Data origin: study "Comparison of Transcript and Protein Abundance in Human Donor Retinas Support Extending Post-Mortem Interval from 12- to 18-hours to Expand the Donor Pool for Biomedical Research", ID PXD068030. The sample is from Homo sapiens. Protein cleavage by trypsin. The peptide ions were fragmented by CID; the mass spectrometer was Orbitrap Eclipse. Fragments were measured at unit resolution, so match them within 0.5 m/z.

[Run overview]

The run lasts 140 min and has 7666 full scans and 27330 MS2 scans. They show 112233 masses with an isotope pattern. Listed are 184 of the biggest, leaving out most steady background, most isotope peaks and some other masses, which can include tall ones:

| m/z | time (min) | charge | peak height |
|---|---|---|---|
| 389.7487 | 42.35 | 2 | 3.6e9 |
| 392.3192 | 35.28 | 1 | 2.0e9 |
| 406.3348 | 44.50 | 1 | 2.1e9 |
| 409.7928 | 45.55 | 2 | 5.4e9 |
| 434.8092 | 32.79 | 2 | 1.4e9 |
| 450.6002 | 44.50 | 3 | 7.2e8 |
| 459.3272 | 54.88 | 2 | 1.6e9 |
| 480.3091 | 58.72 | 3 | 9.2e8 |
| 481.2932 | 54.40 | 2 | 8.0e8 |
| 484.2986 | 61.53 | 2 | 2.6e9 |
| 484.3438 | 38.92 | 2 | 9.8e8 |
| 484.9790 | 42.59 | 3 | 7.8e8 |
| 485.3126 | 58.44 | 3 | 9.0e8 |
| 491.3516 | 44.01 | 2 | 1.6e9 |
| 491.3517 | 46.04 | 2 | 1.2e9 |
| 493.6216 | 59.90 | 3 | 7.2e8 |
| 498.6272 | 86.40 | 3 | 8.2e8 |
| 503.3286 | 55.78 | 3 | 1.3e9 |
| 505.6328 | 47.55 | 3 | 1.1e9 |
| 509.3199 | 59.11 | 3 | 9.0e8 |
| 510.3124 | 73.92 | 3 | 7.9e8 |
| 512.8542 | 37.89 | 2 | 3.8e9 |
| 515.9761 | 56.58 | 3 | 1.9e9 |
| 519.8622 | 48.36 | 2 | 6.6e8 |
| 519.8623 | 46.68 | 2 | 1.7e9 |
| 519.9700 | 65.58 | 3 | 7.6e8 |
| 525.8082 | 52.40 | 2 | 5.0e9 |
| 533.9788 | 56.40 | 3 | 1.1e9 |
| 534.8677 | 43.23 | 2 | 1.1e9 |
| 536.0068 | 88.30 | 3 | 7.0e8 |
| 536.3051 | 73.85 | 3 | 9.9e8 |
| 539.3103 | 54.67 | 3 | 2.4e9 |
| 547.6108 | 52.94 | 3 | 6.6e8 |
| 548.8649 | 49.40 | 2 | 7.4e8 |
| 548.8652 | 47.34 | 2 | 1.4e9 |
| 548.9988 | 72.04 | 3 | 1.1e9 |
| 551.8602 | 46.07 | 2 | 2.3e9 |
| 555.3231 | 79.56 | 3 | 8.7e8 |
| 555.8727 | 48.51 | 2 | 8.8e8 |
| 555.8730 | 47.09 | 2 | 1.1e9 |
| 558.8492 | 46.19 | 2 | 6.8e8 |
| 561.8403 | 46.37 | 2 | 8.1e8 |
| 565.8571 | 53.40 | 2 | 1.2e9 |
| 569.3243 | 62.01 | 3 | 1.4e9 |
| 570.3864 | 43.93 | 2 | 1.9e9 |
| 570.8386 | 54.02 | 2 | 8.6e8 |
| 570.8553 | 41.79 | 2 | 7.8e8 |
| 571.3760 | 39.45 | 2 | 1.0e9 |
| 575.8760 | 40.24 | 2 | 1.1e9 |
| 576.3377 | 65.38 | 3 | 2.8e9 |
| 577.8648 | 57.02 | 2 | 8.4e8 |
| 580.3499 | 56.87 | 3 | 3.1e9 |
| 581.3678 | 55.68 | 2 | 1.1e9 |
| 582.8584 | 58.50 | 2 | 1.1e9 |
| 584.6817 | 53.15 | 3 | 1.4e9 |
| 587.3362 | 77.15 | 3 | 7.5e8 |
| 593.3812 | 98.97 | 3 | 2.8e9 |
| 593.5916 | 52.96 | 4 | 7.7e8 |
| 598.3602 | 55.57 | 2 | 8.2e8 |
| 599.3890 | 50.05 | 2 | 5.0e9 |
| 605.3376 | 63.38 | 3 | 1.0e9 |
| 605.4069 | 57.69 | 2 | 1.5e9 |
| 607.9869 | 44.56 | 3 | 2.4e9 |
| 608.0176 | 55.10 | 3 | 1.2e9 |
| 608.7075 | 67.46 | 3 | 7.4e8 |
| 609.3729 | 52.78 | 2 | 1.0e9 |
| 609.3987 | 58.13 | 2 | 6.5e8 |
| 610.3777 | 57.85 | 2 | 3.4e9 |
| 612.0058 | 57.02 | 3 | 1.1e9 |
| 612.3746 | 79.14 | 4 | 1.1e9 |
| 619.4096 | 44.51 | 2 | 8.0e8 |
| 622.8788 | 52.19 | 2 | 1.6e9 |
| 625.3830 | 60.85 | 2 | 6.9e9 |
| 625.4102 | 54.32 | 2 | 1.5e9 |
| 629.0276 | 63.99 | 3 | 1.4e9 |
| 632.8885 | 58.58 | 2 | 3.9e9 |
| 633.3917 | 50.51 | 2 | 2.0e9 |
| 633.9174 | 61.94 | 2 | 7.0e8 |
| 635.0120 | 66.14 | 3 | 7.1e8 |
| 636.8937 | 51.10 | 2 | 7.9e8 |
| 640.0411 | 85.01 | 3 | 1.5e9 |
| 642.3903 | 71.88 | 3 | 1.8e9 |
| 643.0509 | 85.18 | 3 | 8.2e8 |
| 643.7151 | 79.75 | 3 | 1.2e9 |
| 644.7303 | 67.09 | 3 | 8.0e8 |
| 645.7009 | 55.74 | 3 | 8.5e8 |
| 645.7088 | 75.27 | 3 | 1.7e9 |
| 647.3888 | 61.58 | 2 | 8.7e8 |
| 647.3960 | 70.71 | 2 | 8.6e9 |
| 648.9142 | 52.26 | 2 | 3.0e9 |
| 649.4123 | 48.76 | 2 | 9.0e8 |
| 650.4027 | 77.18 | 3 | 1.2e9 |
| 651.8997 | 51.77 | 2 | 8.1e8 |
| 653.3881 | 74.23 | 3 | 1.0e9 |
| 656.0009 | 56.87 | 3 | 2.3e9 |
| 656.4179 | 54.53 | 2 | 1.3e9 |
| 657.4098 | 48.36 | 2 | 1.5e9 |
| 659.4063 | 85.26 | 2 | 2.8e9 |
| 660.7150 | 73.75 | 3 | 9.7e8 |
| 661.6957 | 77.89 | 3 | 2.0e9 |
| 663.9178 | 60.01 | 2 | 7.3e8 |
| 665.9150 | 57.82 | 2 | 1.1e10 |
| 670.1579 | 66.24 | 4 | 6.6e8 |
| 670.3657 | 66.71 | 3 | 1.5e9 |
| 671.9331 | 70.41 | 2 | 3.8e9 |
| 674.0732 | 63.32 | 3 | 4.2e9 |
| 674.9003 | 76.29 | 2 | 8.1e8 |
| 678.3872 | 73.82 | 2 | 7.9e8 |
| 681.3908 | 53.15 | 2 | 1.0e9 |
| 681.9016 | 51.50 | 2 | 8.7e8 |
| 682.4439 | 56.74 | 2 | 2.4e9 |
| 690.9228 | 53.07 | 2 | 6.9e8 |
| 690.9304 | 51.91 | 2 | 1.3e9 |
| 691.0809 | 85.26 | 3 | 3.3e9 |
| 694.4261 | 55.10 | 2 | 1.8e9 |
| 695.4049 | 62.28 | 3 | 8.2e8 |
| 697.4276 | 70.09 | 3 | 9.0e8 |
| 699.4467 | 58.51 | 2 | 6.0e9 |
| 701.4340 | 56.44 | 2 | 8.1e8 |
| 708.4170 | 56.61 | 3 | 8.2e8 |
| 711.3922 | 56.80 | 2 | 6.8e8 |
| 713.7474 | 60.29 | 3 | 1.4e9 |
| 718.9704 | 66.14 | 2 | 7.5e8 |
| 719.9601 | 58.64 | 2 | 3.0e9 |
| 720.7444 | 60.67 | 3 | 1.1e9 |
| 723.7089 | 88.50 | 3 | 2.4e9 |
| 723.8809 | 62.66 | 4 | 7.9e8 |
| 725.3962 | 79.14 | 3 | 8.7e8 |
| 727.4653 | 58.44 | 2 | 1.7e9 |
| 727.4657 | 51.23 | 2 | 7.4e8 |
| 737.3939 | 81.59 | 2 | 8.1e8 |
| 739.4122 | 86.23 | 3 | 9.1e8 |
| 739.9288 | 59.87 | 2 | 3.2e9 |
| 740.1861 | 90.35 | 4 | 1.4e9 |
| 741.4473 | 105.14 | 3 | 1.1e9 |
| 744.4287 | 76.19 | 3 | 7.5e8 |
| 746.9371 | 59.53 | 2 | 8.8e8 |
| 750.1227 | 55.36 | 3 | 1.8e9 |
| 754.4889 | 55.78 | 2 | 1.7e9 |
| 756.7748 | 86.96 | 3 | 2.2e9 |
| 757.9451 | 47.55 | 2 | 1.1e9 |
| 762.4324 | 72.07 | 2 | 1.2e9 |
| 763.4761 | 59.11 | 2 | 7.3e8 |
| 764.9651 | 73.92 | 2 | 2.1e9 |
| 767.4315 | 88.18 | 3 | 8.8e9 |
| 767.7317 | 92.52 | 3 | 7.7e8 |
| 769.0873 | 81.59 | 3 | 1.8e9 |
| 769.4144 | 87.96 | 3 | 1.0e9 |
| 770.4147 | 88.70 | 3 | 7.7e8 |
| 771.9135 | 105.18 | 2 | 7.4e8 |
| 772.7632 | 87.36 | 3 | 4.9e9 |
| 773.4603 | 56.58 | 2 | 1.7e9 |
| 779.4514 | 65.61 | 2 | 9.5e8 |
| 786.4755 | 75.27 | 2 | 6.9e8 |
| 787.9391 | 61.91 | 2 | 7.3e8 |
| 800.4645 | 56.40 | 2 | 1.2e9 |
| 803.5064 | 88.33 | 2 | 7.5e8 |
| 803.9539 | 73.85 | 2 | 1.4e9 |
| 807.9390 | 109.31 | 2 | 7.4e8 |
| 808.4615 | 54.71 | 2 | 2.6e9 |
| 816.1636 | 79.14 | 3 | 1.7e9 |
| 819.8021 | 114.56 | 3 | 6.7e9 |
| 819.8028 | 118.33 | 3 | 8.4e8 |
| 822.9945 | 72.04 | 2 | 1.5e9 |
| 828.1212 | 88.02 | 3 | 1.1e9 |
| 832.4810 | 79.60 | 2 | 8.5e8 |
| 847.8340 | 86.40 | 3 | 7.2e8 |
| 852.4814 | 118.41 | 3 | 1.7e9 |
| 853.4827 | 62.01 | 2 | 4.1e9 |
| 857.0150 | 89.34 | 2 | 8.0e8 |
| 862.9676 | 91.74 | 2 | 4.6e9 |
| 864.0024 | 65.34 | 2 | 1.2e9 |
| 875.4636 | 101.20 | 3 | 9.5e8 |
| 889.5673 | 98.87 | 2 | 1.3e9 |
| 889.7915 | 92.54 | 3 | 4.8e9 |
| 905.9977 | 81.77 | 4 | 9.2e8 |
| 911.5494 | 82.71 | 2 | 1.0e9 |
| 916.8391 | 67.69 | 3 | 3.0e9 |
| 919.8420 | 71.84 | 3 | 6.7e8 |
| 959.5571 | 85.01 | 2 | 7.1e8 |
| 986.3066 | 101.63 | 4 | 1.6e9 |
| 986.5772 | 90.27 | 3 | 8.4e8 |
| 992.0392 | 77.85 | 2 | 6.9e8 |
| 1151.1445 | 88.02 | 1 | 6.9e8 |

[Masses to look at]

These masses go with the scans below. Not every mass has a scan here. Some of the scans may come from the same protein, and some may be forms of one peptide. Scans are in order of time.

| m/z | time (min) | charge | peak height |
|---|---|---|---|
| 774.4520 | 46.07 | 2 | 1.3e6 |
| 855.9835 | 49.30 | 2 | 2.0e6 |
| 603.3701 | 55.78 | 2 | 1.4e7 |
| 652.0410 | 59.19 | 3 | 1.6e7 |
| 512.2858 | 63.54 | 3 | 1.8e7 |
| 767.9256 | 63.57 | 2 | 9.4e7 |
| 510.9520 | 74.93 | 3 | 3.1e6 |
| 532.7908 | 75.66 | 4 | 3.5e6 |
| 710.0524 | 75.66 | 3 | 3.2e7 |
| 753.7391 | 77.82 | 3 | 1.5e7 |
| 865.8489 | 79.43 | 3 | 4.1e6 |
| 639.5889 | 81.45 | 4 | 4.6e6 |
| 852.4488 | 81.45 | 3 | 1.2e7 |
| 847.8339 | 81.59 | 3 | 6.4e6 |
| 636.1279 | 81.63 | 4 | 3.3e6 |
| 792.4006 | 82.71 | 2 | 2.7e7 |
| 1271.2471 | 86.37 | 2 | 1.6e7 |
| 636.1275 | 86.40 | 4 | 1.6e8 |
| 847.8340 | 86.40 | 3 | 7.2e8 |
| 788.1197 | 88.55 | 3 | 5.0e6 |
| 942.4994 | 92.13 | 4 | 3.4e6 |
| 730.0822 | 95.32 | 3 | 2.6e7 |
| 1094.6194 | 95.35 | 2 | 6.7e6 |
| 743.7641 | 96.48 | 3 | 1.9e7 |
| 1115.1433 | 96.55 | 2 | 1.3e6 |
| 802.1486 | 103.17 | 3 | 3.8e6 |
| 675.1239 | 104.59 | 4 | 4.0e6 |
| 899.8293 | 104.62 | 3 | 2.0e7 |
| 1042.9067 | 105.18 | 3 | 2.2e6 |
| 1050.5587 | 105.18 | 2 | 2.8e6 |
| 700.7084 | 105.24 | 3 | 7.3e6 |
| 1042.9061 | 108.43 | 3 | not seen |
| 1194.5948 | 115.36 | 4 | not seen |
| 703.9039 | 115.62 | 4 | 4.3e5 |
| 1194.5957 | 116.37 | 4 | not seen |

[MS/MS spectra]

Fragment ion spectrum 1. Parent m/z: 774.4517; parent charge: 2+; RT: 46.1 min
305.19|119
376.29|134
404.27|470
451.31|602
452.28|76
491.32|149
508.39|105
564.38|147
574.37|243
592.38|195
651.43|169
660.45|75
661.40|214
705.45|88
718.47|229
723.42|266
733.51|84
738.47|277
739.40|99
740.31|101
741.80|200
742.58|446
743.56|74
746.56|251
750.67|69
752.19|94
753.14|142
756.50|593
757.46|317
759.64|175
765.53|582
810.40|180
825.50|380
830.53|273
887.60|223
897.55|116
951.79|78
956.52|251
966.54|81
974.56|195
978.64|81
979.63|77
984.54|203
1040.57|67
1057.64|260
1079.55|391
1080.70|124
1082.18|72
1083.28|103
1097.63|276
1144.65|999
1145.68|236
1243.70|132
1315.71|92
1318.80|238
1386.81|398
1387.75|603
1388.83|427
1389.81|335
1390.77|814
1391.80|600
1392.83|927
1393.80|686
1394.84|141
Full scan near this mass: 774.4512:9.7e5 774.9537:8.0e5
Likeliest peptide: [TMTpro]-VSTMSSSIK[TMTpro] - 99%
Annotation:
* 376.29 = a1
* 404.27 = b1
* 451.31 = y1
* 452.28 = y1 M+1
* 491.32 = b2
* 564.38 = y2 or a3
* 574.37 = b3-H2O
* 592.38 = b3
* 651.43 = y3
* 705.45 = b4-H2O
* 723.42 = b4
* 738.47 = y4
* 739.40 = y4 M+1
* 765.53 = p-H2O²⁺
* 810.40 = b5
* 825.50 = y5
* 897.55 = b6
* 956.52 = y6
* 966.54 = b7-H2O
* 984.54 = b7
* 1040.57 = y7-NH3
* 1057.64 = y7
* 1079.55 = b8-H2O
* 1080.70 = b8-H2O M+1
* 1097.63 = b8
* 1144.65 = y8
* 1145.68 = y8 M+1

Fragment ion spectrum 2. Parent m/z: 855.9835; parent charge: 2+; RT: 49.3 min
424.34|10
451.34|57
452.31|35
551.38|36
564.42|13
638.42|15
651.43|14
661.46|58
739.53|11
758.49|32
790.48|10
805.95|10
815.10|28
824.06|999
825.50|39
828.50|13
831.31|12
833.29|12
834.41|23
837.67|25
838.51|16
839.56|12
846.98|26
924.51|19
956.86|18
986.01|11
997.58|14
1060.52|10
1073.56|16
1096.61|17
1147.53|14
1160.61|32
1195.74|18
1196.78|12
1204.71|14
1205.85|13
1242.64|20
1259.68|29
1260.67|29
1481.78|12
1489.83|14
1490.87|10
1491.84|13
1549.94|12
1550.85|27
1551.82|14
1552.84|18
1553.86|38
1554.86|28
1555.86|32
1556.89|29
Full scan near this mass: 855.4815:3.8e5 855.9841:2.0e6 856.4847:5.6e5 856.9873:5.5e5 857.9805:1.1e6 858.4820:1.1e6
Against scan 1, this peptide measures about 163.06 Da heavier. The peaks in common include scan 1's y1, y3 and y5. Moved by the same mass: that scan's b6 to 1060.52 (b7 here), b8 to 1260.67 (b9 here).
Likeliest peptide: [TMTpro]-FVSTM[Oxidation]SSSIK[TMTpro] - 90%
Annotation:
* 451.34 = y1
* 452.31 = b1
* 551.38 = b2
* 564.42 = y2
* 651.43 = y3
* 825.50 = y5
* 846.98 = p-H2O²⁺
* 1060.52 = b7
* 1160.61 = y8
* 1259.68 = y9
* 1260.67 = b9

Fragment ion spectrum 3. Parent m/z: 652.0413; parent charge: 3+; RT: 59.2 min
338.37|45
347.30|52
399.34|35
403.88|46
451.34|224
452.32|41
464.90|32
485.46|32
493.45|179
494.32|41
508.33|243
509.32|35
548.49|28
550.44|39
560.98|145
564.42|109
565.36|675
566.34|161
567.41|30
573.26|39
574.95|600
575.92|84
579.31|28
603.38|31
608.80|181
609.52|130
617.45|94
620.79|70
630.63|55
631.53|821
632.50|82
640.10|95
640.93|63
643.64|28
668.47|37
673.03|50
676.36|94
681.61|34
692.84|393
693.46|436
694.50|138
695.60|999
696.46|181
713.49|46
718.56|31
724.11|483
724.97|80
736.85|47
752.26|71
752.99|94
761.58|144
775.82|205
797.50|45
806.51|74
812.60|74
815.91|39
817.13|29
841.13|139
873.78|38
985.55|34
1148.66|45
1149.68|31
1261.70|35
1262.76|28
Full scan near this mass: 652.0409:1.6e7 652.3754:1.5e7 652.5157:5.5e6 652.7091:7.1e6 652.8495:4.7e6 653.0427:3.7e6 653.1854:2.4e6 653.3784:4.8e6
Likeliest peptide: [TMTpro]-HLIEMGYLQGGK[TMTpro] - 99%
Annotation:
* 347.30 = y4²⁺
* 399.34 = b4²⁺
* 403.88 = y5²⁺
* 451.34 = y1
* 452.32 = y1 M+1
* 464.90 = b5²⁺
* 485.46 = y6²⁺
* 493.45 = b6²⁺
* 508.33 = y2
* 509.32 = y2 M+1
* 565.36 = y3
* 566.34 = y3 M+1
* 574.95 = b7²⁺
* 579.31 = y8²⁺
* 631.53 = b8²⁺
* 668.47 = b3
* 676.36 = y4-NH3
* 693.46 = y4
* 694.50 = y4 M+1
* 695.60 = b9²⁺
* 724.11 = b10²⁺
* 797.50 = b4
* 806.51 = y5
* 985.55 = b6
* 1148.66 = b7
* 1149.68 = b7 M+1
* 1261.70 = b8
* 1262.76 = b8 M+1

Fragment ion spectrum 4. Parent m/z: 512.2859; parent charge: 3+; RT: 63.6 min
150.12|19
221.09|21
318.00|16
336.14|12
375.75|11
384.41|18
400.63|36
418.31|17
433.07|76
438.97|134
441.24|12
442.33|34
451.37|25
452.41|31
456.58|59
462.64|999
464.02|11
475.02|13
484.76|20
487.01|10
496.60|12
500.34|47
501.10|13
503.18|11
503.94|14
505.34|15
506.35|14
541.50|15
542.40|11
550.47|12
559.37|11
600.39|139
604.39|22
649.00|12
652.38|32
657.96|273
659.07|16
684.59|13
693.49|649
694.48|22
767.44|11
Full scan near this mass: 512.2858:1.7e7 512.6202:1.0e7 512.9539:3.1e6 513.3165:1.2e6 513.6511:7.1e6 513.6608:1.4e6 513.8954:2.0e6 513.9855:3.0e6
Likeliest peptide: [TMTpro]-LSFDK[TMTpro]DAM - 99%
Annotation:
* 221.09 = y2
* 442.33 = y5²⁺
* 600.39 = b5²⁺
* 652.38 = b3
* 657.96 = b6²⁺
* 693.49 = b7²⁺

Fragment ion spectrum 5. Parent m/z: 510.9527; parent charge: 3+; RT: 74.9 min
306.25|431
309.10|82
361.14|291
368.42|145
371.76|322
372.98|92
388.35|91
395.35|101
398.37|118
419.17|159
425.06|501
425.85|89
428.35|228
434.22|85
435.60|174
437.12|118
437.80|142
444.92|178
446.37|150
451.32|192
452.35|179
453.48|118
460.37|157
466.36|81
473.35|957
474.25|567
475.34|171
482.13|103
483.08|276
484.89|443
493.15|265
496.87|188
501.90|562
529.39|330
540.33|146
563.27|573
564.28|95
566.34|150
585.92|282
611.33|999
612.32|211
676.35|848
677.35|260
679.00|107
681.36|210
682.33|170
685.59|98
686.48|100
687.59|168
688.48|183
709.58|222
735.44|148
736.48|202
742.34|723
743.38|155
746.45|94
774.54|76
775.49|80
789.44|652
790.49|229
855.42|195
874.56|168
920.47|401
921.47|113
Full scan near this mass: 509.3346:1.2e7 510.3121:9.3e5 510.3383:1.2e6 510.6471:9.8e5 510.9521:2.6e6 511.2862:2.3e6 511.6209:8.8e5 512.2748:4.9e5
Likeliest peptide: [TMTpro]-EEILMHLWR - 99%
Annotation:
* 306.25 = y4²⁺
* 361.14 = y2
* 371.76 = y5²⁺
* 395.35 = b4²⁺
* 428.35 = y6²⁺
* 434.22 = b1
* 474.25 = y3
* 475.34 = y3 M+1
* 484.89 = y7²⁺
* 529.39 = b6²⁺
* 563.27 = b2
* 564.28 = b2 M+1
* 585.92 = b7²⁺
* 611.33 = y4
* 612.32 = y4 M+1
* 676.35 = b3
* 677.35 = b3 M+1
* 679.00 = b8²⁺
* 742.34 = y5
* 743.38 = y5 M+1
* 789.44 = b4
* 790.49 = b4 M+1
* 855.42 = y6
* 920.47 = b5
* 921.47 = b5 M+1

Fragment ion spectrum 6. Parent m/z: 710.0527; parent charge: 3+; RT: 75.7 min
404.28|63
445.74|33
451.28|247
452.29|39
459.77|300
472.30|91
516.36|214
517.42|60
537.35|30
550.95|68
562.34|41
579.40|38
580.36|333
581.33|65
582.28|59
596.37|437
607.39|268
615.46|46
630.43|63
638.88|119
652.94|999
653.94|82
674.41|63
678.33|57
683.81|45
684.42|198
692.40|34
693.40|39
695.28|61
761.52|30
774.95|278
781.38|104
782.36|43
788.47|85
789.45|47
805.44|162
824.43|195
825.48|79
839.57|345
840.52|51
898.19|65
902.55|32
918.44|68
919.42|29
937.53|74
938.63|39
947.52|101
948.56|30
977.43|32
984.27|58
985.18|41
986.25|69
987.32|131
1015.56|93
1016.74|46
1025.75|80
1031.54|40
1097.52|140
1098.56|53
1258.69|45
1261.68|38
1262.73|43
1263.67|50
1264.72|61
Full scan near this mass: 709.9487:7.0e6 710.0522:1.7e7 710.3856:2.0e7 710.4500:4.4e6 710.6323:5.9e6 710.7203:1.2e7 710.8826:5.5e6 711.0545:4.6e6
Likeliest peptide: [TMTpro]-EFAEHIC[Carbamidomethyl]LLMEK[TMTpro] - 99%
Annotation:
* 451.28 = y1
* 452.29 = y1 M+1
* 459.77 = b5²⁺
* 516.36 = b6²⁺
* 562.34 = y2-H2O
* 580.36 = y2
* 596.37 = b7²⁺
* 652.94 = b8²⁺
* 674.41 = y8²⁺
* 693.40 = y3-H2O
* 781.38 = b4
* 782.36 = b4 M+1
* 824.43 = y4
* 825.48 = y4 M+1
* 839.57 = b11²⁺
* 918.44 = b5
* 919.42 = b5 M+1
* 937.53 = y5
* 938.63 = y5 M+1
* 1031.54 = b6
* 1097.52 = y6
* 1098.56 = y6 M+1

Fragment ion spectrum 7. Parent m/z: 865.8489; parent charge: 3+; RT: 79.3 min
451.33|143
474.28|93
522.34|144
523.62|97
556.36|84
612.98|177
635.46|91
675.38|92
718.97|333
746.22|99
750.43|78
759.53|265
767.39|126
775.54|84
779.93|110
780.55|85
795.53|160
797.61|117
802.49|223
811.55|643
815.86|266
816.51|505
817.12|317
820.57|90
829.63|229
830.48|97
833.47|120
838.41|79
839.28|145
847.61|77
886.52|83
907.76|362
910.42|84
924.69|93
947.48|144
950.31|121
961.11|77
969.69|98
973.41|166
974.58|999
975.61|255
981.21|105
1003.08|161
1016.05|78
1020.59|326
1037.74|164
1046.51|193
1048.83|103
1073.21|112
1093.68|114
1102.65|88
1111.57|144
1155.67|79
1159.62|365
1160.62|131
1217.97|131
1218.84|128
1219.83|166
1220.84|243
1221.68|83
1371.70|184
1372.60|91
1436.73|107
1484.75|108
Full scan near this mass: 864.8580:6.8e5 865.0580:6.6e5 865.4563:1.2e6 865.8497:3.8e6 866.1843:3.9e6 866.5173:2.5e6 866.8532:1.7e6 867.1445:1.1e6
Likeliest peptide: [TMTpro]-GVTIASGGVLPN[Deamidated]IHPELLAK[TMTpro] - 98%
Annotation:
* 451.33 = y1
* 522.34 = y2
* 556.36 = y7²⁺
* 612.98 = y8²⁺
* 635.46 = y3
* 675.38 = b4
* 718.97 = y10²⁺
* 775.54 = y11²⁺
* 802.49 = b14-H2O²⁺
* 811.55 = b14²⁺
* 833.47 = b6
* 924.69 = b16²⁺
* 947.48 = b8
* 961.11 = y16²⁺
* 974.58 = y6
* 975.61 = y6 M+1
* 981.21 = b17²⁺
* 1037.74 = b18²⁺
* 1046.51 = b9
* 1073.21 = b19²⁺
* 1111.57 = y7
* 1159.62 = b10
* 1160.62 = b10 M+1
* 1371.70 = b12
* 1372.60 = b12 M+1
* 1436.73 = y10
* 1484.75 = b13

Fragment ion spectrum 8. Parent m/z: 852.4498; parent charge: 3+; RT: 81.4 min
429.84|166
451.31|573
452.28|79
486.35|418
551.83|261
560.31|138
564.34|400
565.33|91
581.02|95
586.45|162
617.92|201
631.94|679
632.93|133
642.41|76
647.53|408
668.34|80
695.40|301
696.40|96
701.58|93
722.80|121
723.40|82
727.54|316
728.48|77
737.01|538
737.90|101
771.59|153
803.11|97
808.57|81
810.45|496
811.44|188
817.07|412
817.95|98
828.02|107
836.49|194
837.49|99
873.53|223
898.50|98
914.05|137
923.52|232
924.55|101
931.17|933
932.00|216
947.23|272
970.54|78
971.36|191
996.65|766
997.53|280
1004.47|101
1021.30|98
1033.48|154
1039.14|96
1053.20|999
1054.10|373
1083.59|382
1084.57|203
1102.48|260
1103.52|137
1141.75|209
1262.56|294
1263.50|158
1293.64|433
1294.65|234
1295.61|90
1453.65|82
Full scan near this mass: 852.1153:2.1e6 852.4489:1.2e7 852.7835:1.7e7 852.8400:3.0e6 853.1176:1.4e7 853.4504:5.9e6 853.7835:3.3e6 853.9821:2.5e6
Likeliest peptide: [TMTpro]-SLHSELMC[Carbamidomethyl]PIC[Carbamidomethyl]LDMLK[TMTpro] - 99%
Annotation:
* 429.84 = b5²⁺
* 451.31 = y1
* 452.28 = y1 M+1
* 486.35 = b6²⁺
* 551.83 = b7²⁺
* 564.34 = y2
* 565.33 = y2 M+1
* 631.94 = b8²⁺
* 642.41 = b3
* 647.53 = y8²⁺
* 695.40 = y3
* 696.40 = y3 M+1
* 727.54 = y9²⁺
* 737.01 = b10²⁺
* 810.45 = y4
* 811.44 = y4 M+1
* 817.07 = b11²⁺
* 873.53 = b12²⁺
* 914.05 = y12²⁺
* 923.52 = y5
* 924.55 = y5 M+1
* 931.17 = b13²⁺
* 971.36 = b6
* 996.65 = b14²⁺
* 1053.20 = b15²⁺
* 1083.59 = y6
* 1102.48 = b7
* 1103.52 = b7 M+1
* 1262.56 = b8
* 1263.50 = b8 M+1
* 1293.64 = y8
* 1294.65 = y8 M+1
* 1453.65 = y9

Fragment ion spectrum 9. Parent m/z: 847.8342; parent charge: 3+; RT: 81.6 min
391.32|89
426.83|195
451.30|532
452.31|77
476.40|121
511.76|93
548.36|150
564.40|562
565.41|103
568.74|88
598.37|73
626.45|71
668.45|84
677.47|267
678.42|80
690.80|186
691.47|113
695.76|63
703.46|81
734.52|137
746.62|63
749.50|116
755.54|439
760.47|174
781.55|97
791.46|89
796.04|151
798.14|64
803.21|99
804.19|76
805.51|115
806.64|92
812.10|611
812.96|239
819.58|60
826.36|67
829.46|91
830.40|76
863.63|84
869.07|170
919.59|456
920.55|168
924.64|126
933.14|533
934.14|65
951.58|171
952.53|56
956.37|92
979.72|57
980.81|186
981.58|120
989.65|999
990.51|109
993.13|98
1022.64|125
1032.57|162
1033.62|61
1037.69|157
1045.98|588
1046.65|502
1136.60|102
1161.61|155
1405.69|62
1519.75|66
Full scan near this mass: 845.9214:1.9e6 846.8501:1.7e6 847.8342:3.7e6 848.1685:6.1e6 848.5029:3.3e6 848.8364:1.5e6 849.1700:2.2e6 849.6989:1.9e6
Likeliest peptide: [TMTpro]-HILLAVANDEELNQLLK[TMTpro] - 99%
Annotation:
* 391.32 = b4²⁺
* 426.83 = b5²⁺
* 451.30 = y1
* 452.31 = y1 M+1
* 476.40 = b6²⁺
* 511.76 = b7²⁺
* 564.40 = y2
* 565.41 = y2 M+1
* 568.74 = b8²⁺
* 626.45 = b9²⁺
* 668.45 = b3
* 677.47 = y3
* 678.42 = y3 M+1
* 690.80 = b10²⁺
* 703.46 = y9²⁺
* 746.62 = b11-H2O²⁺
* 755.54 = b11²⁺
* 760.47 = y10²⁺
* 781.55 = b4
* 796.04 = y11²⁺
* 805.51 = y4
* 812.10 = b12²⁺
* 869.07 = b13²⁺
* 919.59 = y5
* 920.55 = y5 M+1
* 933.14 = b14²⁺
* 951.58 = b6
* 952.53 = b6 M+1
* 989.65 = b15²⁺
* 1022.64 = b7
* 1032.57 = y6
* 1033.62 = y6 M+1
* 1045.98 = b16²⁺
* 1136.60 = b8
* 1161.61 = y7
* 1405.69 = y9
* 1519.75 = y10

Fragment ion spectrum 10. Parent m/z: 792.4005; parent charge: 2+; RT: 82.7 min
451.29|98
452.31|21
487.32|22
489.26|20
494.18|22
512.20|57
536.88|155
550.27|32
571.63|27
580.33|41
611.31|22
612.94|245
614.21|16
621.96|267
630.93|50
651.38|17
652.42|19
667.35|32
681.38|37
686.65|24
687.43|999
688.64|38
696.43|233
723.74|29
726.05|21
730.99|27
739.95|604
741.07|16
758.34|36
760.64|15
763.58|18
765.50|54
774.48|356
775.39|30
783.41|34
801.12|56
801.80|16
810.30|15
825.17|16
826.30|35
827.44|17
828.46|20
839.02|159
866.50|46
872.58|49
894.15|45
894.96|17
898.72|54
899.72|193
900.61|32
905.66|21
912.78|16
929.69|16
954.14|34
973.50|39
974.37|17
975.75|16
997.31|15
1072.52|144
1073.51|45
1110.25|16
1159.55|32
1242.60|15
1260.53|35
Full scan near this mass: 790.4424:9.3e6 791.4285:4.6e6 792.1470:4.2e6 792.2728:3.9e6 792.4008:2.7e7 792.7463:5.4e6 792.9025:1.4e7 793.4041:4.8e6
Likeliest peptide: [TMTpro]-AISSYFVSTMSS - 99%
Annotation:
* 489.26 = b2
* 494.18 = y5-H2O
* 512.20 = y5
* 611.31 = y6
* 758.34 = y7
* 783.41 = p-H2O²⁺
* 826.30 = b5
* 827.44 = b5 M+1
* 973.50 = b6
* 974.37 = b6 M+1
* 1072.52 = b7
* 1073.51 = b7 M+1
* 1159.55 = b8
* 1260.53 = b9

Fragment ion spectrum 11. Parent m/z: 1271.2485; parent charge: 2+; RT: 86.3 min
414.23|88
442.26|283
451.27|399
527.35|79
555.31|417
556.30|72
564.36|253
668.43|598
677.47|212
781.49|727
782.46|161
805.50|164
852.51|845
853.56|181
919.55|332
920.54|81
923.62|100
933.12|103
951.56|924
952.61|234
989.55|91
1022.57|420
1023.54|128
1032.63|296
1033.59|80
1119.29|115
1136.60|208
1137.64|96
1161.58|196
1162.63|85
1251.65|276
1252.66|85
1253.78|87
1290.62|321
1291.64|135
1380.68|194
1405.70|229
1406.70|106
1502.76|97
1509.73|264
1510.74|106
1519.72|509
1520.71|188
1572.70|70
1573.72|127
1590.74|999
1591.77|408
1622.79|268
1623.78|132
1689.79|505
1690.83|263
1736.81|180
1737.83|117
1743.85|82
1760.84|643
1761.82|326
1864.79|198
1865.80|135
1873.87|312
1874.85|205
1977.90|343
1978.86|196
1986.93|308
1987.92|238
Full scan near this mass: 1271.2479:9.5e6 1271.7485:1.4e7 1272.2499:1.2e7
Same neutral mass as scan 9, in a different charge state, but 5 min later. Shared peaks include scan 9's y2, y3, y4, y5, y6, y7, y9 and y10.
Likeliest peptide: [TMTpro]-HILLAVANDEELNQLLK[TMTpro] - 99%
Annotation:
* 414.23 = a1
* 442.26 = b1
* 451.27 = y1
* 527.35 = a2
* 555.31 = b2
* 556.30 = b2 M+1
* 564.36 = y2
* 668.43 = b3
* 677.47 = y3
* 781.49 = b4
* 782.46 = b4 M+1
* 805.50 = y4
* 852.51 = b5
* 853.56 = b5 M+1
* 919.55 = y5
* 920.54 = y5 M+1
* 923.62 = a6
* 933.12 = b14²⁺
* 951.56 = b6
* 952.61 = b6 M+1
* 989.55 = b15²⁺
* 1022.57 = b7
* 1023.54 = b7 M+1
* 1032.63 = y6
* 1033.59 = y6 M+1
* 1136.60 = b8
* 1137.64 = b8 M+1
* 1161.58 = y7
* 1162.63 = y7 M+1
* 1251.65 = b9
* 1252.66 = b9 M+1
* 1290.62 = y8
* 1291.64 = y8 M+1
* 1380.68 = b10
* 1405.70 = y9
* 1406.70 = y9 M+1
* 1502.76 = y10-NH3
* 1509.73 = b11
* 1510.74 = b11 M+1
* 1519.72 = y10
* 1520.71 = y10 M+1
* 1572.70 = y11-H2O
* 1573.72 = y11-NH3
* 1590.74 = y11
* 1591.77 = y11 M+1
* 1622.79 = b12
* 1623.78 = b12 M+1
* 1689.79 = y12
* 1690.83 = y12 M+1
* 1736.81 = b13
* 1737.83 = b13 M+1
* 1743.85 = y13-NH3
* 1760.84 = y13
* 1761.82 = y13 M+1
* 1864.79 = b14
* 1865.80 = b14 M+1
* 1873.87 = y14
* 1874.85 = y14 M+1
* 1977.90 = b15
* 1978.86 = b15 M+1
* 1986.93 = y15
* 1987.92 = y15 M+1

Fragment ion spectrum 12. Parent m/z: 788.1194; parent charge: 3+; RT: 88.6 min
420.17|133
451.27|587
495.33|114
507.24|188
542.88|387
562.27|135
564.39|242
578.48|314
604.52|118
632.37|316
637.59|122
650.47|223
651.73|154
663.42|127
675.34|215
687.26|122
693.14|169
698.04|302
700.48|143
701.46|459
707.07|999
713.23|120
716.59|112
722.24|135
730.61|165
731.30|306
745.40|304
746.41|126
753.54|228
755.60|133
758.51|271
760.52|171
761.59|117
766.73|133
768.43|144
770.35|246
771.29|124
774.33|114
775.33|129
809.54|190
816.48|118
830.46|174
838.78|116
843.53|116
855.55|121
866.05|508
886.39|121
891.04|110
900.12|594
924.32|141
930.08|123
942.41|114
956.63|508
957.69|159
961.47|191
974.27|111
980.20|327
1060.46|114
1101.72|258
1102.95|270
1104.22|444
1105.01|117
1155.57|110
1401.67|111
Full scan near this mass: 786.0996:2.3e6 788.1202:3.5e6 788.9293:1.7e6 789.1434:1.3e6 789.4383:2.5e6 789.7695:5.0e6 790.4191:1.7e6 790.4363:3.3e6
Likeliest peptide: [TMTpro]-VIDLPGGGAAFVMEHLK[TMTpro] - 99%
Annotation:
* 451.27 = y1
* 507.24 = b8²⁺
* 542.88 = b9²⁺
* 564.39 = y2
* 578.48 = b10²⁺
* 604.52 = y7²⁺ or a3
* 632.37 = b3
* 675.34 = y9²⁺
* 701.46 = y3
* 745.40 = b4
* 746.41 = b4 M+1
* 809.54 = y13²⁺
* 830.46 = y4
* 866.05 = y14²⁺
* 891.04 = b15-H2O²⁺
* 900.12 = b15²⁺
* 956.63 = b16²⁺ or b7
* 961.47 = y5
* 980.20 = y16²⁺
* 1060.46 = y6
* 1155.57 = b10

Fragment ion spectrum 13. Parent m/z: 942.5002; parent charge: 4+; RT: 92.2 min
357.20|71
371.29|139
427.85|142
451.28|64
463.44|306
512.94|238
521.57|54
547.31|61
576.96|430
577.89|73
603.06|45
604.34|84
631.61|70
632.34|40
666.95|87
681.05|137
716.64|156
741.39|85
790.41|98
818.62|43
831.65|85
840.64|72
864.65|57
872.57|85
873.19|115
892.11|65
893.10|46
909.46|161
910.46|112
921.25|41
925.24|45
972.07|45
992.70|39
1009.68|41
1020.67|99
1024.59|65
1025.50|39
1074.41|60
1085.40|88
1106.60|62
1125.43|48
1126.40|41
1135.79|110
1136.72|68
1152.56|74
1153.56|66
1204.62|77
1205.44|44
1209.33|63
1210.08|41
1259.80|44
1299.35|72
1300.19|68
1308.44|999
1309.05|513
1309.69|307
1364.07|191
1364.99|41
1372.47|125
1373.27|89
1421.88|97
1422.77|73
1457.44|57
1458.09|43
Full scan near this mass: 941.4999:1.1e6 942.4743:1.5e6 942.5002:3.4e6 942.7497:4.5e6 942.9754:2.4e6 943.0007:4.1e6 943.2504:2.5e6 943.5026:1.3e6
Likeliest peptide: [TMTpro]-IEGHLAVQPTFTEGSLFFLLHGEEC[Carbamidomethyl]AQK[TMTpro] - 99%
Annotation:
* 371.29 = b4²⁺
* 427.85 = b5²⁺
* 451.28 = y1
* 463.44 = b6²⁺
* 512.94 = b7²⁺
* 547.31 = b2
* 576.96 = b8²⁺
* 604.34 = b3
* 681.05 = y15³⁺
* 741.39 = b4
* 818.62 = y11²⁺
* 864.65 = b13²⁺
* 872.57 = y20³⁺
* 892.11 = y12²⁺
* 909.46 = y21-H2O³⁺ or y21-NH3³⁺
* 1020.67 = y15²⁺
* 1024.59 = b7
* 1025.50 = b7 M+1
* 1085.40 = y16²⁺
* 1125.43 = y7
* 1126.40 = y7 M+1
* 1135.79 = y17²⁺
* 1152.56 = b8
* 1153.56 = b8 M+1
* 1209.33 = y18²⁺
* 1259.80 = y19²⁺
* 1308.44 = y20²⁺
* 1372.47 = y21²⁺
* 1421.88 = y22²⁺
* 1457.44 = y23²⁺

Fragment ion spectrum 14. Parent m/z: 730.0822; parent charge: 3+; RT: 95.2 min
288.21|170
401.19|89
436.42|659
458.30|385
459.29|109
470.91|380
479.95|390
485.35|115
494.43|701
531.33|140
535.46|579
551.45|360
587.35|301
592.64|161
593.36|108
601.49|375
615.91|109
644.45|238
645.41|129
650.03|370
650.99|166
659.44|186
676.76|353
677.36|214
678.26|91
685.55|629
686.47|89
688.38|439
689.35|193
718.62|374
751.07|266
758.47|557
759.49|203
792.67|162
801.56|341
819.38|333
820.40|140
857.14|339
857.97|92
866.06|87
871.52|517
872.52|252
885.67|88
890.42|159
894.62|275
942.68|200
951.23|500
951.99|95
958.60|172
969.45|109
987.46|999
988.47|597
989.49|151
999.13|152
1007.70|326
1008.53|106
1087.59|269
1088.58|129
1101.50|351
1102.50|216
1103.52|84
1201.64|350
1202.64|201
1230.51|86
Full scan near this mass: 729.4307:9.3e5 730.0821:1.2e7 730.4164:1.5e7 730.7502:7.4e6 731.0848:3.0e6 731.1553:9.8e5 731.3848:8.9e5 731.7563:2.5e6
Likeliest peptide: [TMTpro]-LLLNLSENPAMTEGLLR - 99%
Annotation:
* 288.21 = y2
* 401.19 = y3
* 458.30 = y4
* 459.29 = y4 M+1
* 485.35 = y9-H2O²⁺
* 494.43 = y9²⁺
* 531.33 = b2
* 551.45 = y10²⁺
* 587.35 = y5
* 601.49 = b8²⁺
* 615.91 = y11²⁺
* 644.45 = b3
* 645.41 = b3 M+1
* 650.03 = b9²⁺
* 659.44 = y12²⁺
* 685.55 = b10²⁺
* 688.38 = y6
* 689.35 = y6 M+1
* 751.07 = b11²⁺
* 758.47 = b4
* 759.49 = b4 M+1
* 801.56 = b12²⁺
* 819.38 = y7
* 820.40 = y7 M+1
* 857.14 = b13-H2O²⁺
* 866.06 = b13²⁺
* 871.52 = b5
* 872.52 = b5 M+1
* 885.67 = b14-H2O²⁺ or y16²⁺
* 890.42 = y8
* 894.62 = b14²⁺
* 951.23 = b15²⁺
* 958.60 = b6
* 969.45 = y9-H2O
* 987.46 = y9
* 988.47 = y9 M+1
* 1007.70 = b16²⁺
* 1087.59 = b7
* 1088.58 = b7 M+1
* 1101.50 = y10
* 1102.50 = y10 M+1
* 1201.64 = b8
* 1202.64 = b8 M+1
* 1230.51 = y11

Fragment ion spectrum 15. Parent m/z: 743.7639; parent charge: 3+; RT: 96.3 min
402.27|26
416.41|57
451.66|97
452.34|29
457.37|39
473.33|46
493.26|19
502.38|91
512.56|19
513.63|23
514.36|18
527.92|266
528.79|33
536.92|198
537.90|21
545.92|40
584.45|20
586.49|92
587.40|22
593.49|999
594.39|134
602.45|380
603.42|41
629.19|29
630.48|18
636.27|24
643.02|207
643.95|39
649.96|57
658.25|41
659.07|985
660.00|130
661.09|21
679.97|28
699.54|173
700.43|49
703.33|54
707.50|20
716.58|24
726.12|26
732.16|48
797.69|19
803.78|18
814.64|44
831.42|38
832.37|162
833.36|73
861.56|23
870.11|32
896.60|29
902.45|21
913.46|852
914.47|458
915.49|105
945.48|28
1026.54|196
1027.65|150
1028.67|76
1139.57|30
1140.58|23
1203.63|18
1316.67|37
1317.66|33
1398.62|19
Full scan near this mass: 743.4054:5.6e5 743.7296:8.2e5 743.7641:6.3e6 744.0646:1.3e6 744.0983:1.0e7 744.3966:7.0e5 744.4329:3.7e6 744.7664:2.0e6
Likeliest peptide: [TMTpro]-DIQAVATSLLPLTEANLR - 99%
Annotation:
* 402.27 = y3
* 451.66 = b6²⁺
* 457.37 = y8²⁺
* 473.33 = y4
* 502.38 = b7²⁺
* 593.49 = b9-H2O²⁺
* 602.45 = b9²⁺
* 649.96 = b10-H2O²⁺
* 659.07 = b10²⁺
* 703.33 = y6
* 707.50 = b11²⁺
* 814.64 = b13²⁺
* 831.42 = b5
* 870.11 = b14-H2O²⁺
* 902.45 = b6
* 913.46 = y8
* 1026.54 = y9
* 1027.65 = y9 M+1
* 1139.57 = y10
* 1140.58 = y10 M+1
* 1203.63 = b9
* 1316.67 = b10
* 1317.66 = b10 M+1

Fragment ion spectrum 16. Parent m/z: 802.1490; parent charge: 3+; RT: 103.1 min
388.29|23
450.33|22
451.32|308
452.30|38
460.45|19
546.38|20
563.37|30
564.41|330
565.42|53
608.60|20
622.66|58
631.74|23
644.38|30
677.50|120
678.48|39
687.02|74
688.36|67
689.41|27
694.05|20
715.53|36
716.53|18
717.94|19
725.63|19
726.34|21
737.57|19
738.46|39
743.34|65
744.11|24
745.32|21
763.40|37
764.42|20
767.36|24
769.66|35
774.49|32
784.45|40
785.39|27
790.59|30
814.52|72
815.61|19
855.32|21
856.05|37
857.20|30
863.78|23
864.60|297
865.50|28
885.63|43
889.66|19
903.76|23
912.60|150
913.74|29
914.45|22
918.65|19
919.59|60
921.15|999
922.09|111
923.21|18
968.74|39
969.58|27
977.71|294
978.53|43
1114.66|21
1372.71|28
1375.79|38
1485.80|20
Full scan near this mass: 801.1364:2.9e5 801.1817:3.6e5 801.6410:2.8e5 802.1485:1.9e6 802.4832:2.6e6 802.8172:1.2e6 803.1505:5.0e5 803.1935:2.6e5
Relative to scan 9, the neutral mass is about 137.06 Da lighter. The peaks in common include scan 9's y1, y2, y3 and y5. Moved by the same mass, divided by the ion's charge: that scan's b4 to 644.38 (b3 here), b6 to 814.52 (b5 here), b7 to 885.63 (b6 here), b11²⁺ to 687.02 (b10²⁺ here), b14²⁺ to 864.60 (b13²⁺ here).
Likeliest peptide: [TMTpro]-ILLAVANDEELNQLLK[TMTpro] - 99%
Annotation:
* 451.32 = y1
* 452.30 = y1 M+1
* 546.38 = y2-H2O
* 564.41 = y2
* 565.42 = y2 M+1
* 644.38 = b3
* 677.50 = y3
* 678.48 = y3 M+1
* 687.02 = b10²⁺
* 715.53 = b4
* 716.53 = b4 M+1
* 814.52 = b5
* 815.61 = b5 M+1
* 864.60 = b13²⁺
* 885.63 = b6
* 919.59 = y5
* 921.15 = b14²⁺
* 977.71 = b15²⁺
* 1114.66 = b8
* 1372.71 = b10
* 1485.80 = b11

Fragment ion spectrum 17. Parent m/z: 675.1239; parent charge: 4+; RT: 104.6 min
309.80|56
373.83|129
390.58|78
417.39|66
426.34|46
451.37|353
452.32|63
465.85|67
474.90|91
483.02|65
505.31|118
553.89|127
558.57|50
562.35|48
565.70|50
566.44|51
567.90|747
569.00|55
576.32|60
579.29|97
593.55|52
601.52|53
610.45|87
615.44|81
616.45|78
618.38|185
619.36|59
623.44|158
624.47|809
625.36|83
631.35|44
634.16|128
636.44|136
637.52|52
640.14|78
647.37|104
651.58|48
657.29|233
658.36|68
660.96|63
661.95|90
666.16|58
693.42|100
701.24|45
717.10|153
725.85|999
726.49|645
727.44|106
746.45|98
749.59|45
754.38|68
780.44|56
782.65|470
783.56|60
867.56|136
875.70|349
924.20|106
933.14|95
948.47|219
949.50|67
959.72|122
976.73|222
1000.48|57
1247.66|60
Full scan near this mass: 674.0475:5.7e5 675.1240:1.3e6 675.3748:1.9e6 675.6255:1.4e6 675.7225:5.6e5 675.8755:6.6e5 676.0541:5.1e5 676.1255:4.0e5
Likeliest peptide: [TMTpro]-EALQSDWLPFELLASGGQK[TMTpro] - 99%
Annotation:
* 373.83 = b4²⁺
* 426.34 = y6²⁺
* 451.37 = y1
* 452.32 = y1 M+1
* 474.90 = b6²⁺
* 505.31 = b2
* 562.35 = y2-NH3
* 567.90 = b7²⁺
* 579.29 = y2
* 618.38 = b3
* 624.47 = b8²⁺
* 636.44 = y3
* 637.52 = y3 M+1
* 693.42 = y4
* 717.10 = y11-H2O²⁺
* 725.85 = y11²⁺
* 746.45 = b4
* 780.44 = y5
* 782.65 = y12²⁺
* 867.56 = b12²⁺
* 875.70 = y13²⁺
* 924.20 = b13²⁺ or y14-H2O²⁺
* 933.14 = y14²⁺
* 948.47 = b6
* 949.50 = b6 M+1
* 959.72 = b14²⁺
* 976.73 = y15²⁺
* 1247.66 = b8

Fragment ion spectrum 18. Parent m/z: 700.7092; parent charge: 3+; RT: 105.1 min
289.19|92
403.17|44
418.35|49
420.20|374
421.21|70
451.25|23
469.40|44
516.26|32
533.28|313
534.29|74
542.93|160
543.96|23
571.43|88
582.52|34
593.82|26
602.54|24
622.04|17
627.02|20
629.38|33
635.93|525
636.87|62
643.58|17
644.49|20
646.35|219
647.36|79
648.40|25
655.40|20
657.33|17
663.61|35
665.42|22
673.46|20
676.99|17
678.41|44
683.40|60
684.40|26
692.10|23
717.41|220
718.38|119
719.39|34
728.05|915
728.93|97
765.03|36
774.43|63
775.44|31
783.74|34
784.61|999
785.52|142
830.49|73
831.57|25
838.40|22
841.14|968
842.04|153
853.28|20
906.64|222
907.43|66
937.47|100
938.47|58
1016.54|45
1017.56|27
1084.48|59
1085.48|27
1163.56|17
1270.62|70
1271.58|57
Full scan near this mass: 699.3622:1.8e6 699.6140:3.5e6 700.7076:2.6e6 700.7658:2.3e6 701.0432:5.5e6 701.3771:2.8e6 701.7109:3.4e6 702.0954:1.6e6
Likeliest peptide: [TMTpro]-LGPSDYFGEIALLMNR - 99%
Annotation:
* 289.19 = y2
* 403.17 = y3-NH3
* 418.35 = b1
* 420.20 = y3
* 421.21 = y3 M+1
* 516.26 = y4-NH3
* 533.28 = y4
* 534.29 = y4 M+1
* 542.93 = b7²⁺
* 571.43 = b8²⁺
* 582.52 = y10²⁺
* 629.38 = y5-NH3
* 635.93 = b9²⁺
* 646.35 = y5
* 647.36 = y5 M+1
* 683.40 = b10-H2O²⁺
* 717.41 = y6
* 718.38 = y6 M+1
* 728.05 = b11²⁺
* 765.03 = y13²⁺
* 774.43 = b5
* 784.61 = b12²⁺
* 830.49 = y7
* 831.57 = y7 M+1
* 841.14 = b13²⁺
* 906.64 = b14²⁺
* 937.47 = b6
* 938.47 = b6 M+1
* 1016.54 = y9
* 1017.56 = y9 M+1
* 1084.48 = b7
* 1085.48 = b7 M+1
* 1163.56 = y10
* 1270.62 = b9
* 1271.58 = b9 M+1

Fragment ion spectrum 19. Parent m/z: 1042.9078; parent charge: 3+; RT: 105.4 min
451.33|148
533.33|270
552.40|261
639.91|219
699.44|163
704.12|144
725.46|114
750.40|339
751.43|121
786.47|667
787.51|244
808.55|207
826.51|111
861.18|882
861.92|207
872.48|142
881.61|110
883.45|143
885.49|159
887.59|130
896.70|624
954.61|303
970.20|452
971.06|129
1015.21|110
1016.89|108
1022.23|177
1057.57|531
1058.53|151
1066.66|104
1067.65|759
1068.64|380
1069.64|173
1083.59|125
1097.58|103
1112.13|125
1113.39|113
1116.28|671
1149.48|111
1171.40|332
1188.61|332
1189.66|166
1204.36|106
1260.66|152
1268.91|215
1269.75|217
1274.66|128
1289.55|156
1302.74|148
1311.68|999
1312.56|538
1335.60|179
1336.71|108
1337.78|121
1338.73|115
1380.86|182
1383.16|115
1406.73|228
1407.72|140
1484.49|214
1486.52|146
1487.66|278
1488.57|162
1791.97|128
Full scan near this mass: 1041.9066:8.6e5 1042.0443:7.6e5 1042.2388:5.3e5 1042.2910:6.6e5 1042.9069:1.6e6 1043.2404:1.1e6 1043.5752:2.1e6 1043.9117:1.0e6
Likeliest peptide: [TMTpro]-DLPPGVALPLESNLAFMN[Deamidated]GVSFTK[TMTpro] - 98%
Annotation:
* 451.33 = y1
* 533.33 = b2
* 552.40 = y2
* 699.44 = y3
* 704.12 = y10²⁺ or b11²⁺
* 786.47 = y4
* 787.51 = y4 M+1
* 808.55 = y12-H2O²⁺
* 861.18 = b14²⁺ or y13²⁺
* 883.45 = b6
* 885.49 = y5
* 887.59 = b15-H2O²⁺
* 896.70 = b15²⁺
* 954.61 = b7
* 970.20 = b16²⁺
* 1057.57 = y7
* 1058.53 = y7 M+1
* 1067.65 = b8
* 1068.64 = b8 M+1
* 1171.40 = b20²⁺
* 1188.61 = y8
* 1189.66 = y8 M+1
* 1335.60 = y9
* 1336.71 = y9 M+1
* 1406.73 = y10
* 1407.72 = y10 M+1
* 1791.97 = b15

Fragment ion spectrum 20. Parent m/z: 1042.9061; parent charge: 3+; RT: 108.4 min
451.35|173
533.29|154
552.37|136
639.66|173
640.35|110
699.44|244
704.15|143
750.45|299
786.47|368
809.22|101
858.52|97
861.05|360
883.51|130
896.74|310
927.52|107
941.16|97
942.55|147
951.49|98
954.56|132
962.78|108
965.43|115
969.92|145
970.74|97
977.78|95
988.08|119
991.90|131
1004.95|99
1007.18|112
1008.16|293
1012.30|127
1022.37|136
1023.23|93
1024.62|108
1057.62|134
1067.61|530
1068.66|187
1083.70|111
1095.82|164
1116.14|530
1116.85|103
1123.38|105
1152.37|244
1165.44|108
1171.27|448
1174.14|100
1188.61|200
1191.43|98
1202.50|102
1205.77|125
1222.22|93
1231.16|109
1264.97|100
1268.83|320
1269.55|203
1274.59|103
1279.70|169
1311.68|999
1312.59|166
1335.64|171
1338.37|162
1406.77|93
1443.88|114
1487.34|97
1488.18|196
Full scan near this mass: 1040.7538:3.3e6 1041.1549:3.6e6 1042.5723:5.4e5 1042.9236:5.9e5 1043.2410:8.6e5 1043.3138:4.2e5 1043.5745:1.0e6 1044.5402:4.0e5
Same precursor as scan 19, but 3 min later. The peaks in common include that scan's b20²⁺, y1, y2, y3, y4, y7, y8 and y9.
Likeliest peptide: [TMTpro]-DLPPGVALPLESNLAFMN[Deamidated]GVSFTK[TMTpro] - 99%
Annotation:
* 451.35 = y1
* 533.29 = b2
* 552.37 = y2
* 699.44 = y3
* 704.15 = y10²⁺ or b11²⁺
* 786.47 = y4
* 861.05 = y13²⁺ or b14²⁺
* 883.51 = b6
* 896.74 = b15²⁺
* 942.55 = y6
* 954.56 = b7
* 1057.62 = y7
* 1067.61 = b8
* 1068.66 = b8 M+1
* 1171.27 = b20²⁺
* 1188.61 = y8
* 1205.77 = b21-H2O²⁺
* 1335.64 = y9
* 1406.77 = y10 or b11

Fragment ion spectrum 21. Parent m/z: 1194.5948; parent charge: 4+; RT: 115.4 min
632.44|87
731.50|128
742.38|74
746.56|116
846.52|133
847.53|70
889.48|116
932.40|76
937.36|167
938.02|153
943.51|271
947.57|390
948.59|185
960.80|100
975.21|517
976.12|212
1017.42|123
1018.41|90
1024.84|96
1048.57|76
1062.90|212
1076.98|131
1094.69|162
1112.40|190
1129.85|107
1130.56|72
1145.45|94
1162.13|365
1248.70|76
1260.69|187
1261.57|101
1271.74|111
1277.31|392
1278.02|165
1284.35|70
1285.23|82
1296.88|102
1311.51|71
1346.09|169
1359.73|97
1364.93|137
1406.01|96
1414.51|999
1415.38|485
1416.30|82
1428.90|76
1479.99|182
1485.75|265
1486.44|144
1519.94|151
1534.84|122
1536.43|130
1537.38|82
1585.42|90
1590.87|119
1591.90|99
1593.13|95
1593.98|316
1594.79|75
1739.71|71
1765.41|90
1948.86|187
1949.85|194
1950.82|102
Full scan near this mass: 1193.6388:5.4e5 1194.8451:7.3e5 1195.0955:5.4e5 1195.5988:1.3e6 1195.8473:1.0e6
Likeliest peptide: [TMTpro]-LTIVDTPGFGDAVNNTEC[Carbamidomethyl]WK[TMTpro]PITDYVDQQFEQYFR - 90%
Annotation:
* 632.44 = b3
* 731.50 = b4
* 742.38 = y5
* 746.56 = b12²⁺
* 846.52 = b5
* 847.53 = b5 M+1
* 889.48 = y6
* 947.57 = b6
* 948.59 = b6 M+1
* 975.21 = y15²⁺
* 1017.42 = y7
* 1018.41 = y7 M+1
* 1024.84 = y21³⁺ or b17²⁺
* 1062.90 = y22³⁺
* 1145.45 = y8
* 1248.70 = b9
* 1260.69 = y9
* 1261.57 = y9 M+1
* 1277.31 = y29³⁺
* 1284.35 = y17²⁺
* 1359.73 = y10
* 1414.51 = b20²⁺
* 1428.90 = y19²⁺
* 1536.43 = y21²⁺
* 1590.87 = b13
* 1591.90 = b13 M+1
* 1948.86 = y15
* 1949.85 = y15 M+1

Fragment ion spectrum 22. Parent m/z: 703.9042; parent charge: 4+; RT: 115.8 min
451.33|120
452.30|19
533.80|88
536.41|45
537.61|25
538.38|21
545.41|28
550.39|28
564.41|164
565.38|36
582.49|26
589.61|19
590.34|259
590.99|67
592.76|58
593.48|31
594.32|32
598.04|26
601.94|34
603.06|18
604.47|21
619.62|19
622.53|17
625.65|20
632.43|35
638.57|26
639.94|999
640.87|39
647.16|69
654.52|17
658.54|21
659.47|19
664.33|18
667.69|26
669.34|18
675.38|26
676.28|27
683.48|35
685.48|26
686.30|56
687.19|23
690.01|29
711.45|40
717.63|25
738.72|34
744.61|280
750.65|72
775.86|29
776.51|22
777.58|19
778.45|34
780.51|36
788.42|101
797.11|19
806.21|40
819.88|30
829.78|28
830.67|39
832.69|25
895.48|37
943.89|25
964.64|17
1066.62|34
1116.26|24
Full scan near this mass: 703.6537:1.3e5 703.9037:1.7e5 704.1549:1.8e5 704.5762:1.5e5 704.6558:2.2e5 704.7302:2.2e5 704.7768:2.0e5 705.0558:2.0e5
Likeliest peptide: [TMTpro]-IQELEATLYNALQQETVIK[TMTpro] - 90%
Annotation:
* 451.33 = y1
* 452.30 = y1 M+1
* 564.41 = y2
* 565.38 = y2 M+1
* 675.38 = b3
* 788.42 = b4

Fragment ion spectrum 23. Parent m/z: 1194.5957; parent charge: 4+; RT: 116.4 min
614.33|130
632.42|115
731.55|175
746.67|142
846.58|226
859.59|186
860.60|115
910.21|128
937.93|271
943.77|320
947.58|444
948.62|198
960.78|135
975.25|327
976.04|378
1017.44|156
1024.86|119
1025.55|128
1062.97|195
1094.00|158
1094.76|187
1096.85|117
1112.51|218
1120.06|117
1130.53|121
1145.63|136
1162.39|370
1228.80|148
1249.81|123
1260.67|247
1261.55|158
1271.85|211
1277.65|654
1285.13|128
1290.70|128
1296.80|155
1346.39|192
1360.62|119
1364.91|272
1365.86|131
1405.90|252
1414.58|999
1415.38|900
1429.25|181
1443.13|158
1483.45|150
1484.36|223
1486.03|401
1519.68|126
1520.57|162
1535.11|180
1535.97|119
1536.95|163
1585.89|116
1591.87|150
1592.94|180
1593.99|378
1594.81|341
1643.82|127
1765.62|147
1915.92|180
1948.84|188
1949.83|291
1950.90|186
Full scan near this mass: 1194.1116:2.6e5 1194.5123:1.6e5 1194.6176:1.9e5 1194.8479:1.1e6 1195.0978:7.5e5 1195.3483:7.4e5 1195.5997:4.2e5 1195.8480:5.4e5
The same precursor as scan 21. Recurring here: scan 21's b5, b6, b20²⁺, y7, y8, y9, y15 and y15²⁺.
Likeliest peptide: [TMTpro]-LTIVDTPGFGDAVNNTEC[Carbamidomethyl]WK[TMTpro]PITDYVDQQFEQYFR - 90%
Annotation:
* 632.42 = b3
* 731.55 = b4
* 846.58 = b5
* 910.21 = b15²⁺ or y18³⁺
* 947.58 = b6
* 948.62 = b6 M+1
* 975.25 = y15²⁺
* 1017.44 = y7
* 1024.86 = y21³⁺ or b17²⁺
* 1145.63 = y8
* 1260.67 = y9
* 1261.55 = y9 M+1
* 1414.58 = b20²⁺
* 1519.68 = b22²⁺
* 1948.84 = y15

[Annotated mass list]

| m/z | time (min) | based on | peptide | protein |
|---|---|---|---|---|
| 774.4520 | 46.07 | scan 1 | [TMTpro]-VSTMSSSIK[TMTpro] | MACROH2A1 |
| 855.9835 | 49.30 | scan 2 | [TMTpro]-FVSTM[Oxidation]SSSIK[TMTpro] | MACROH2A1 |
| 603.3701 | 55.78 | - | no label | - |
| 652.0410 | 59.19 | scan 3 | [TMTpro]-HLIEMGYLQGGK[TMTpro] | CMAS |
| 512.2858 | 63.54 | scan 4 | [TMTpro]-LSFDK[TMTpro]DAM | TALDO1 |
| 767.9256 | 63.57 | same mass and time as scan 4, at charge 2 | [TMTpro]-LSFDK[TMTpro]DAM | TALDO1 |
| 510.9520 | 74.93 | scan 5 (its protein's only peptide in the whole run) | [TMTpro]-EEILMHLWR | CNDP1 (rests on one peptide) |
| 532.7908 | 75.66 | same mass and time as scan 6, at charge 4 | [TMTpro]-EFAEHIC[Carbamidomethyl]LLMEK[TMTpro] | CMAS |
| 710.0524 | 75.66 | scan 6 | [TMTpro]-EFAEHIC[Carbamidomethyl]LLMEK[TMTpro] | CMAS |
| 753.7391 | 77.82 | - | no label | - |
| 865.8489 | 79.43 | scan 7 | [TMTpro]-GVTIASGGVLPN[Deamidated]IHPELLAK[TMTpro] | MACROH2A1 |
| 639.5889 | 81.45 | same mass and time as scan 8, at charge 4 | [TMTpro]-SLHSELMC[Carbamidomethyl]PIC[Carbamidomethyl]LDMLK[TMTpro] | RING1 (or a close relative) |
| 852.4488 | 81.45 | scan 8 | [TMTpro]-SLHSELMC[Carbamidomethyl]PIC[Carbamidomethyl]LDMLK[TMTpro] | RING1 (or a close relative) |
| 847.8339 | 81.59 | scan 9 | [TMTpro]-HILLAVANDEELNQLLK[TMTpro] | MACROH2A1 (or a close relative) |
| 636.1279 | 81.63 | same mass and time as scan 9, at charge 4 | [TMTpro]-HILLAVANDEELNQLLK[TMTpro] | MACROH2A1 (or a close relative) |
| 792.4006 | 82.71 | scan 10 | [TMTpro]-AISSYFVSTMSS | MACROH2A1 |
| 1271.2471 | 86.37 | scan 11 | [TMTpro]-HILLAVANDEELNQLLK[TMTpro] | MACROH2A1 (or a close relative) |
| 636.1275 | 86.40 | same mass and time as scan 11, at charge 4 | [TMTpro]-HILLAVANDEELNQLLK[TMTpro] | MACROH2A1 (or a close relative) |
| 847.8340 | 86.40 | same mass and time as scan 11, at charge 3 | [TMTpro]-HILLAVANDEELNQLLK[TMTpro] | MACROH2A1 (or a close relative) |
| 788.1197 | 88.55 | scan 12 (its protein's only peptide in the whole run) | [TMTpro]-VIDLPGGGAAFVMEHLK[TMTpro] | FN3K (rests on one peptide) |
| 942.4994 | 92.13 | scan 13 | [TMTpro]-IEGHLAVQPTFTEGSLFFLLHGEEC[Carbamidomethyl]AQK[TMTpro] | ARMC10 |
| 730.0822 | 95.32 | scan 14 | [TMTpro]-LLLNLSENPAMTEGLLR | ARMC10 |
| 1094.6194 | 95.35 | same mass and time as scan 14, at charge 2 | [TMTpro]-LLLNLSENPAMTEGLLR | ARMC10 |
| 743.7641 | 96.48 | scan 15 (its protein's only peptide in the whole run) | [TMTpro]-DIQAVATSLLPLTEANLR | SHFL (rests on one peptide) |
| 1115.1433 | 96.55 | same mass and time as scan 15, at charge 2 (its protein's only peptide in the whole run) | [TMTpro]-DIQAVATSLLPLTEANLR | SHFL (rests on one peptide) |
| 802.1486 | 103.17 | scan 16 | [TMTpro]-ILLAVANDEELNQLLK[TMTpro] | MACROH2A1 (or a close relative) |
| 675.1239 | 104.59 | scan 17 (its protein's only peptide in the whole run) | [TMTpro]-EALQSDWLPFELLASGGQK[TMTpro] | UBXN6 (rests on one peptide) |
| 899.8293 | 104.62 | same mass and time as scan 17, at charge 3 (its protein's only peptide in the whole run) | [TMTpro]-EALQSDWLPFELLASGGQK[TMTpro] | UBXN6 (rests on one peptide) |
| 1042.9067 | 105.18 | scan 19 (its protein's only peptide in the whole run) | [TMTpro]-DLPPGVALPLESNLAFMN[Deamidated]GVSFTK[TMTpro] | IBA57 (rests on one peptide) |
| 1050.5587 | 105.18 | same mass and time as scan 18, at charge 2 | [TMTpro]-LGPSDYFGEIALLMNR | PRKAR1A |
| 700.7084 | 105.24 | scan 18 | [TMTpro]-LGPSDYFGEIALLMNR | PRKAR1A |
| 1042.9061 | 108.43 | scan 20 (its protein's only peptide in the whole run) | [TMTpro]-DLPPGVALPLESNLAFMN[Deamidated]GVSFTK[TMTpro] | IBA57 (rests on one peptide) |
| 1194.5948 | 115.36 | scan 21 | [TMTpro]-LTIVDTPGFGDAVNNTEC[Carbamidomethyl]WK[TMTpro]PITDYVDQQFEQYFR | SEPTIN5 |
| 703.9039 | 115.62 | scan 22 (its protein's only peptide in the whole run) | [TMTpro]-IQELEATLYNALQQETVIK[TMTpro] | JAKMIP2 (rests on one peptide) |
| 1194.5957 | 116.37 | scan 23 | [TMTpro]-LTIVDTPGFGDAVNNTEC[Carbamidomethyl]WK[TMTpro]PITDYVDQQFEQYFR | SEPTIN5 |

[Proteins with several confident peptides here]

- Scans 1, 2, 7, 9, 10, 11 and 16: 6 peptides of Core histone macro-H2A.1 (MACROH2A1, O75367). These scans cover residues 80-116 and 330-344 of its 369 residues. 2 of the peptides could also come from a close relative.
- Scans 3 and 6: 2 peptides of N-acylneuraminate cytidylyltransferase (CMAS, Q8NFW8). These scans cover residues 223-234 and 416-427 of its 434 residues.
- Scans 13 and 14: 2 peptides of Armadillo repeat-containing protein 10 (ARMC10, Q8N2F6). These scans cover residues 241-257 and 293-320 of its 343 residues.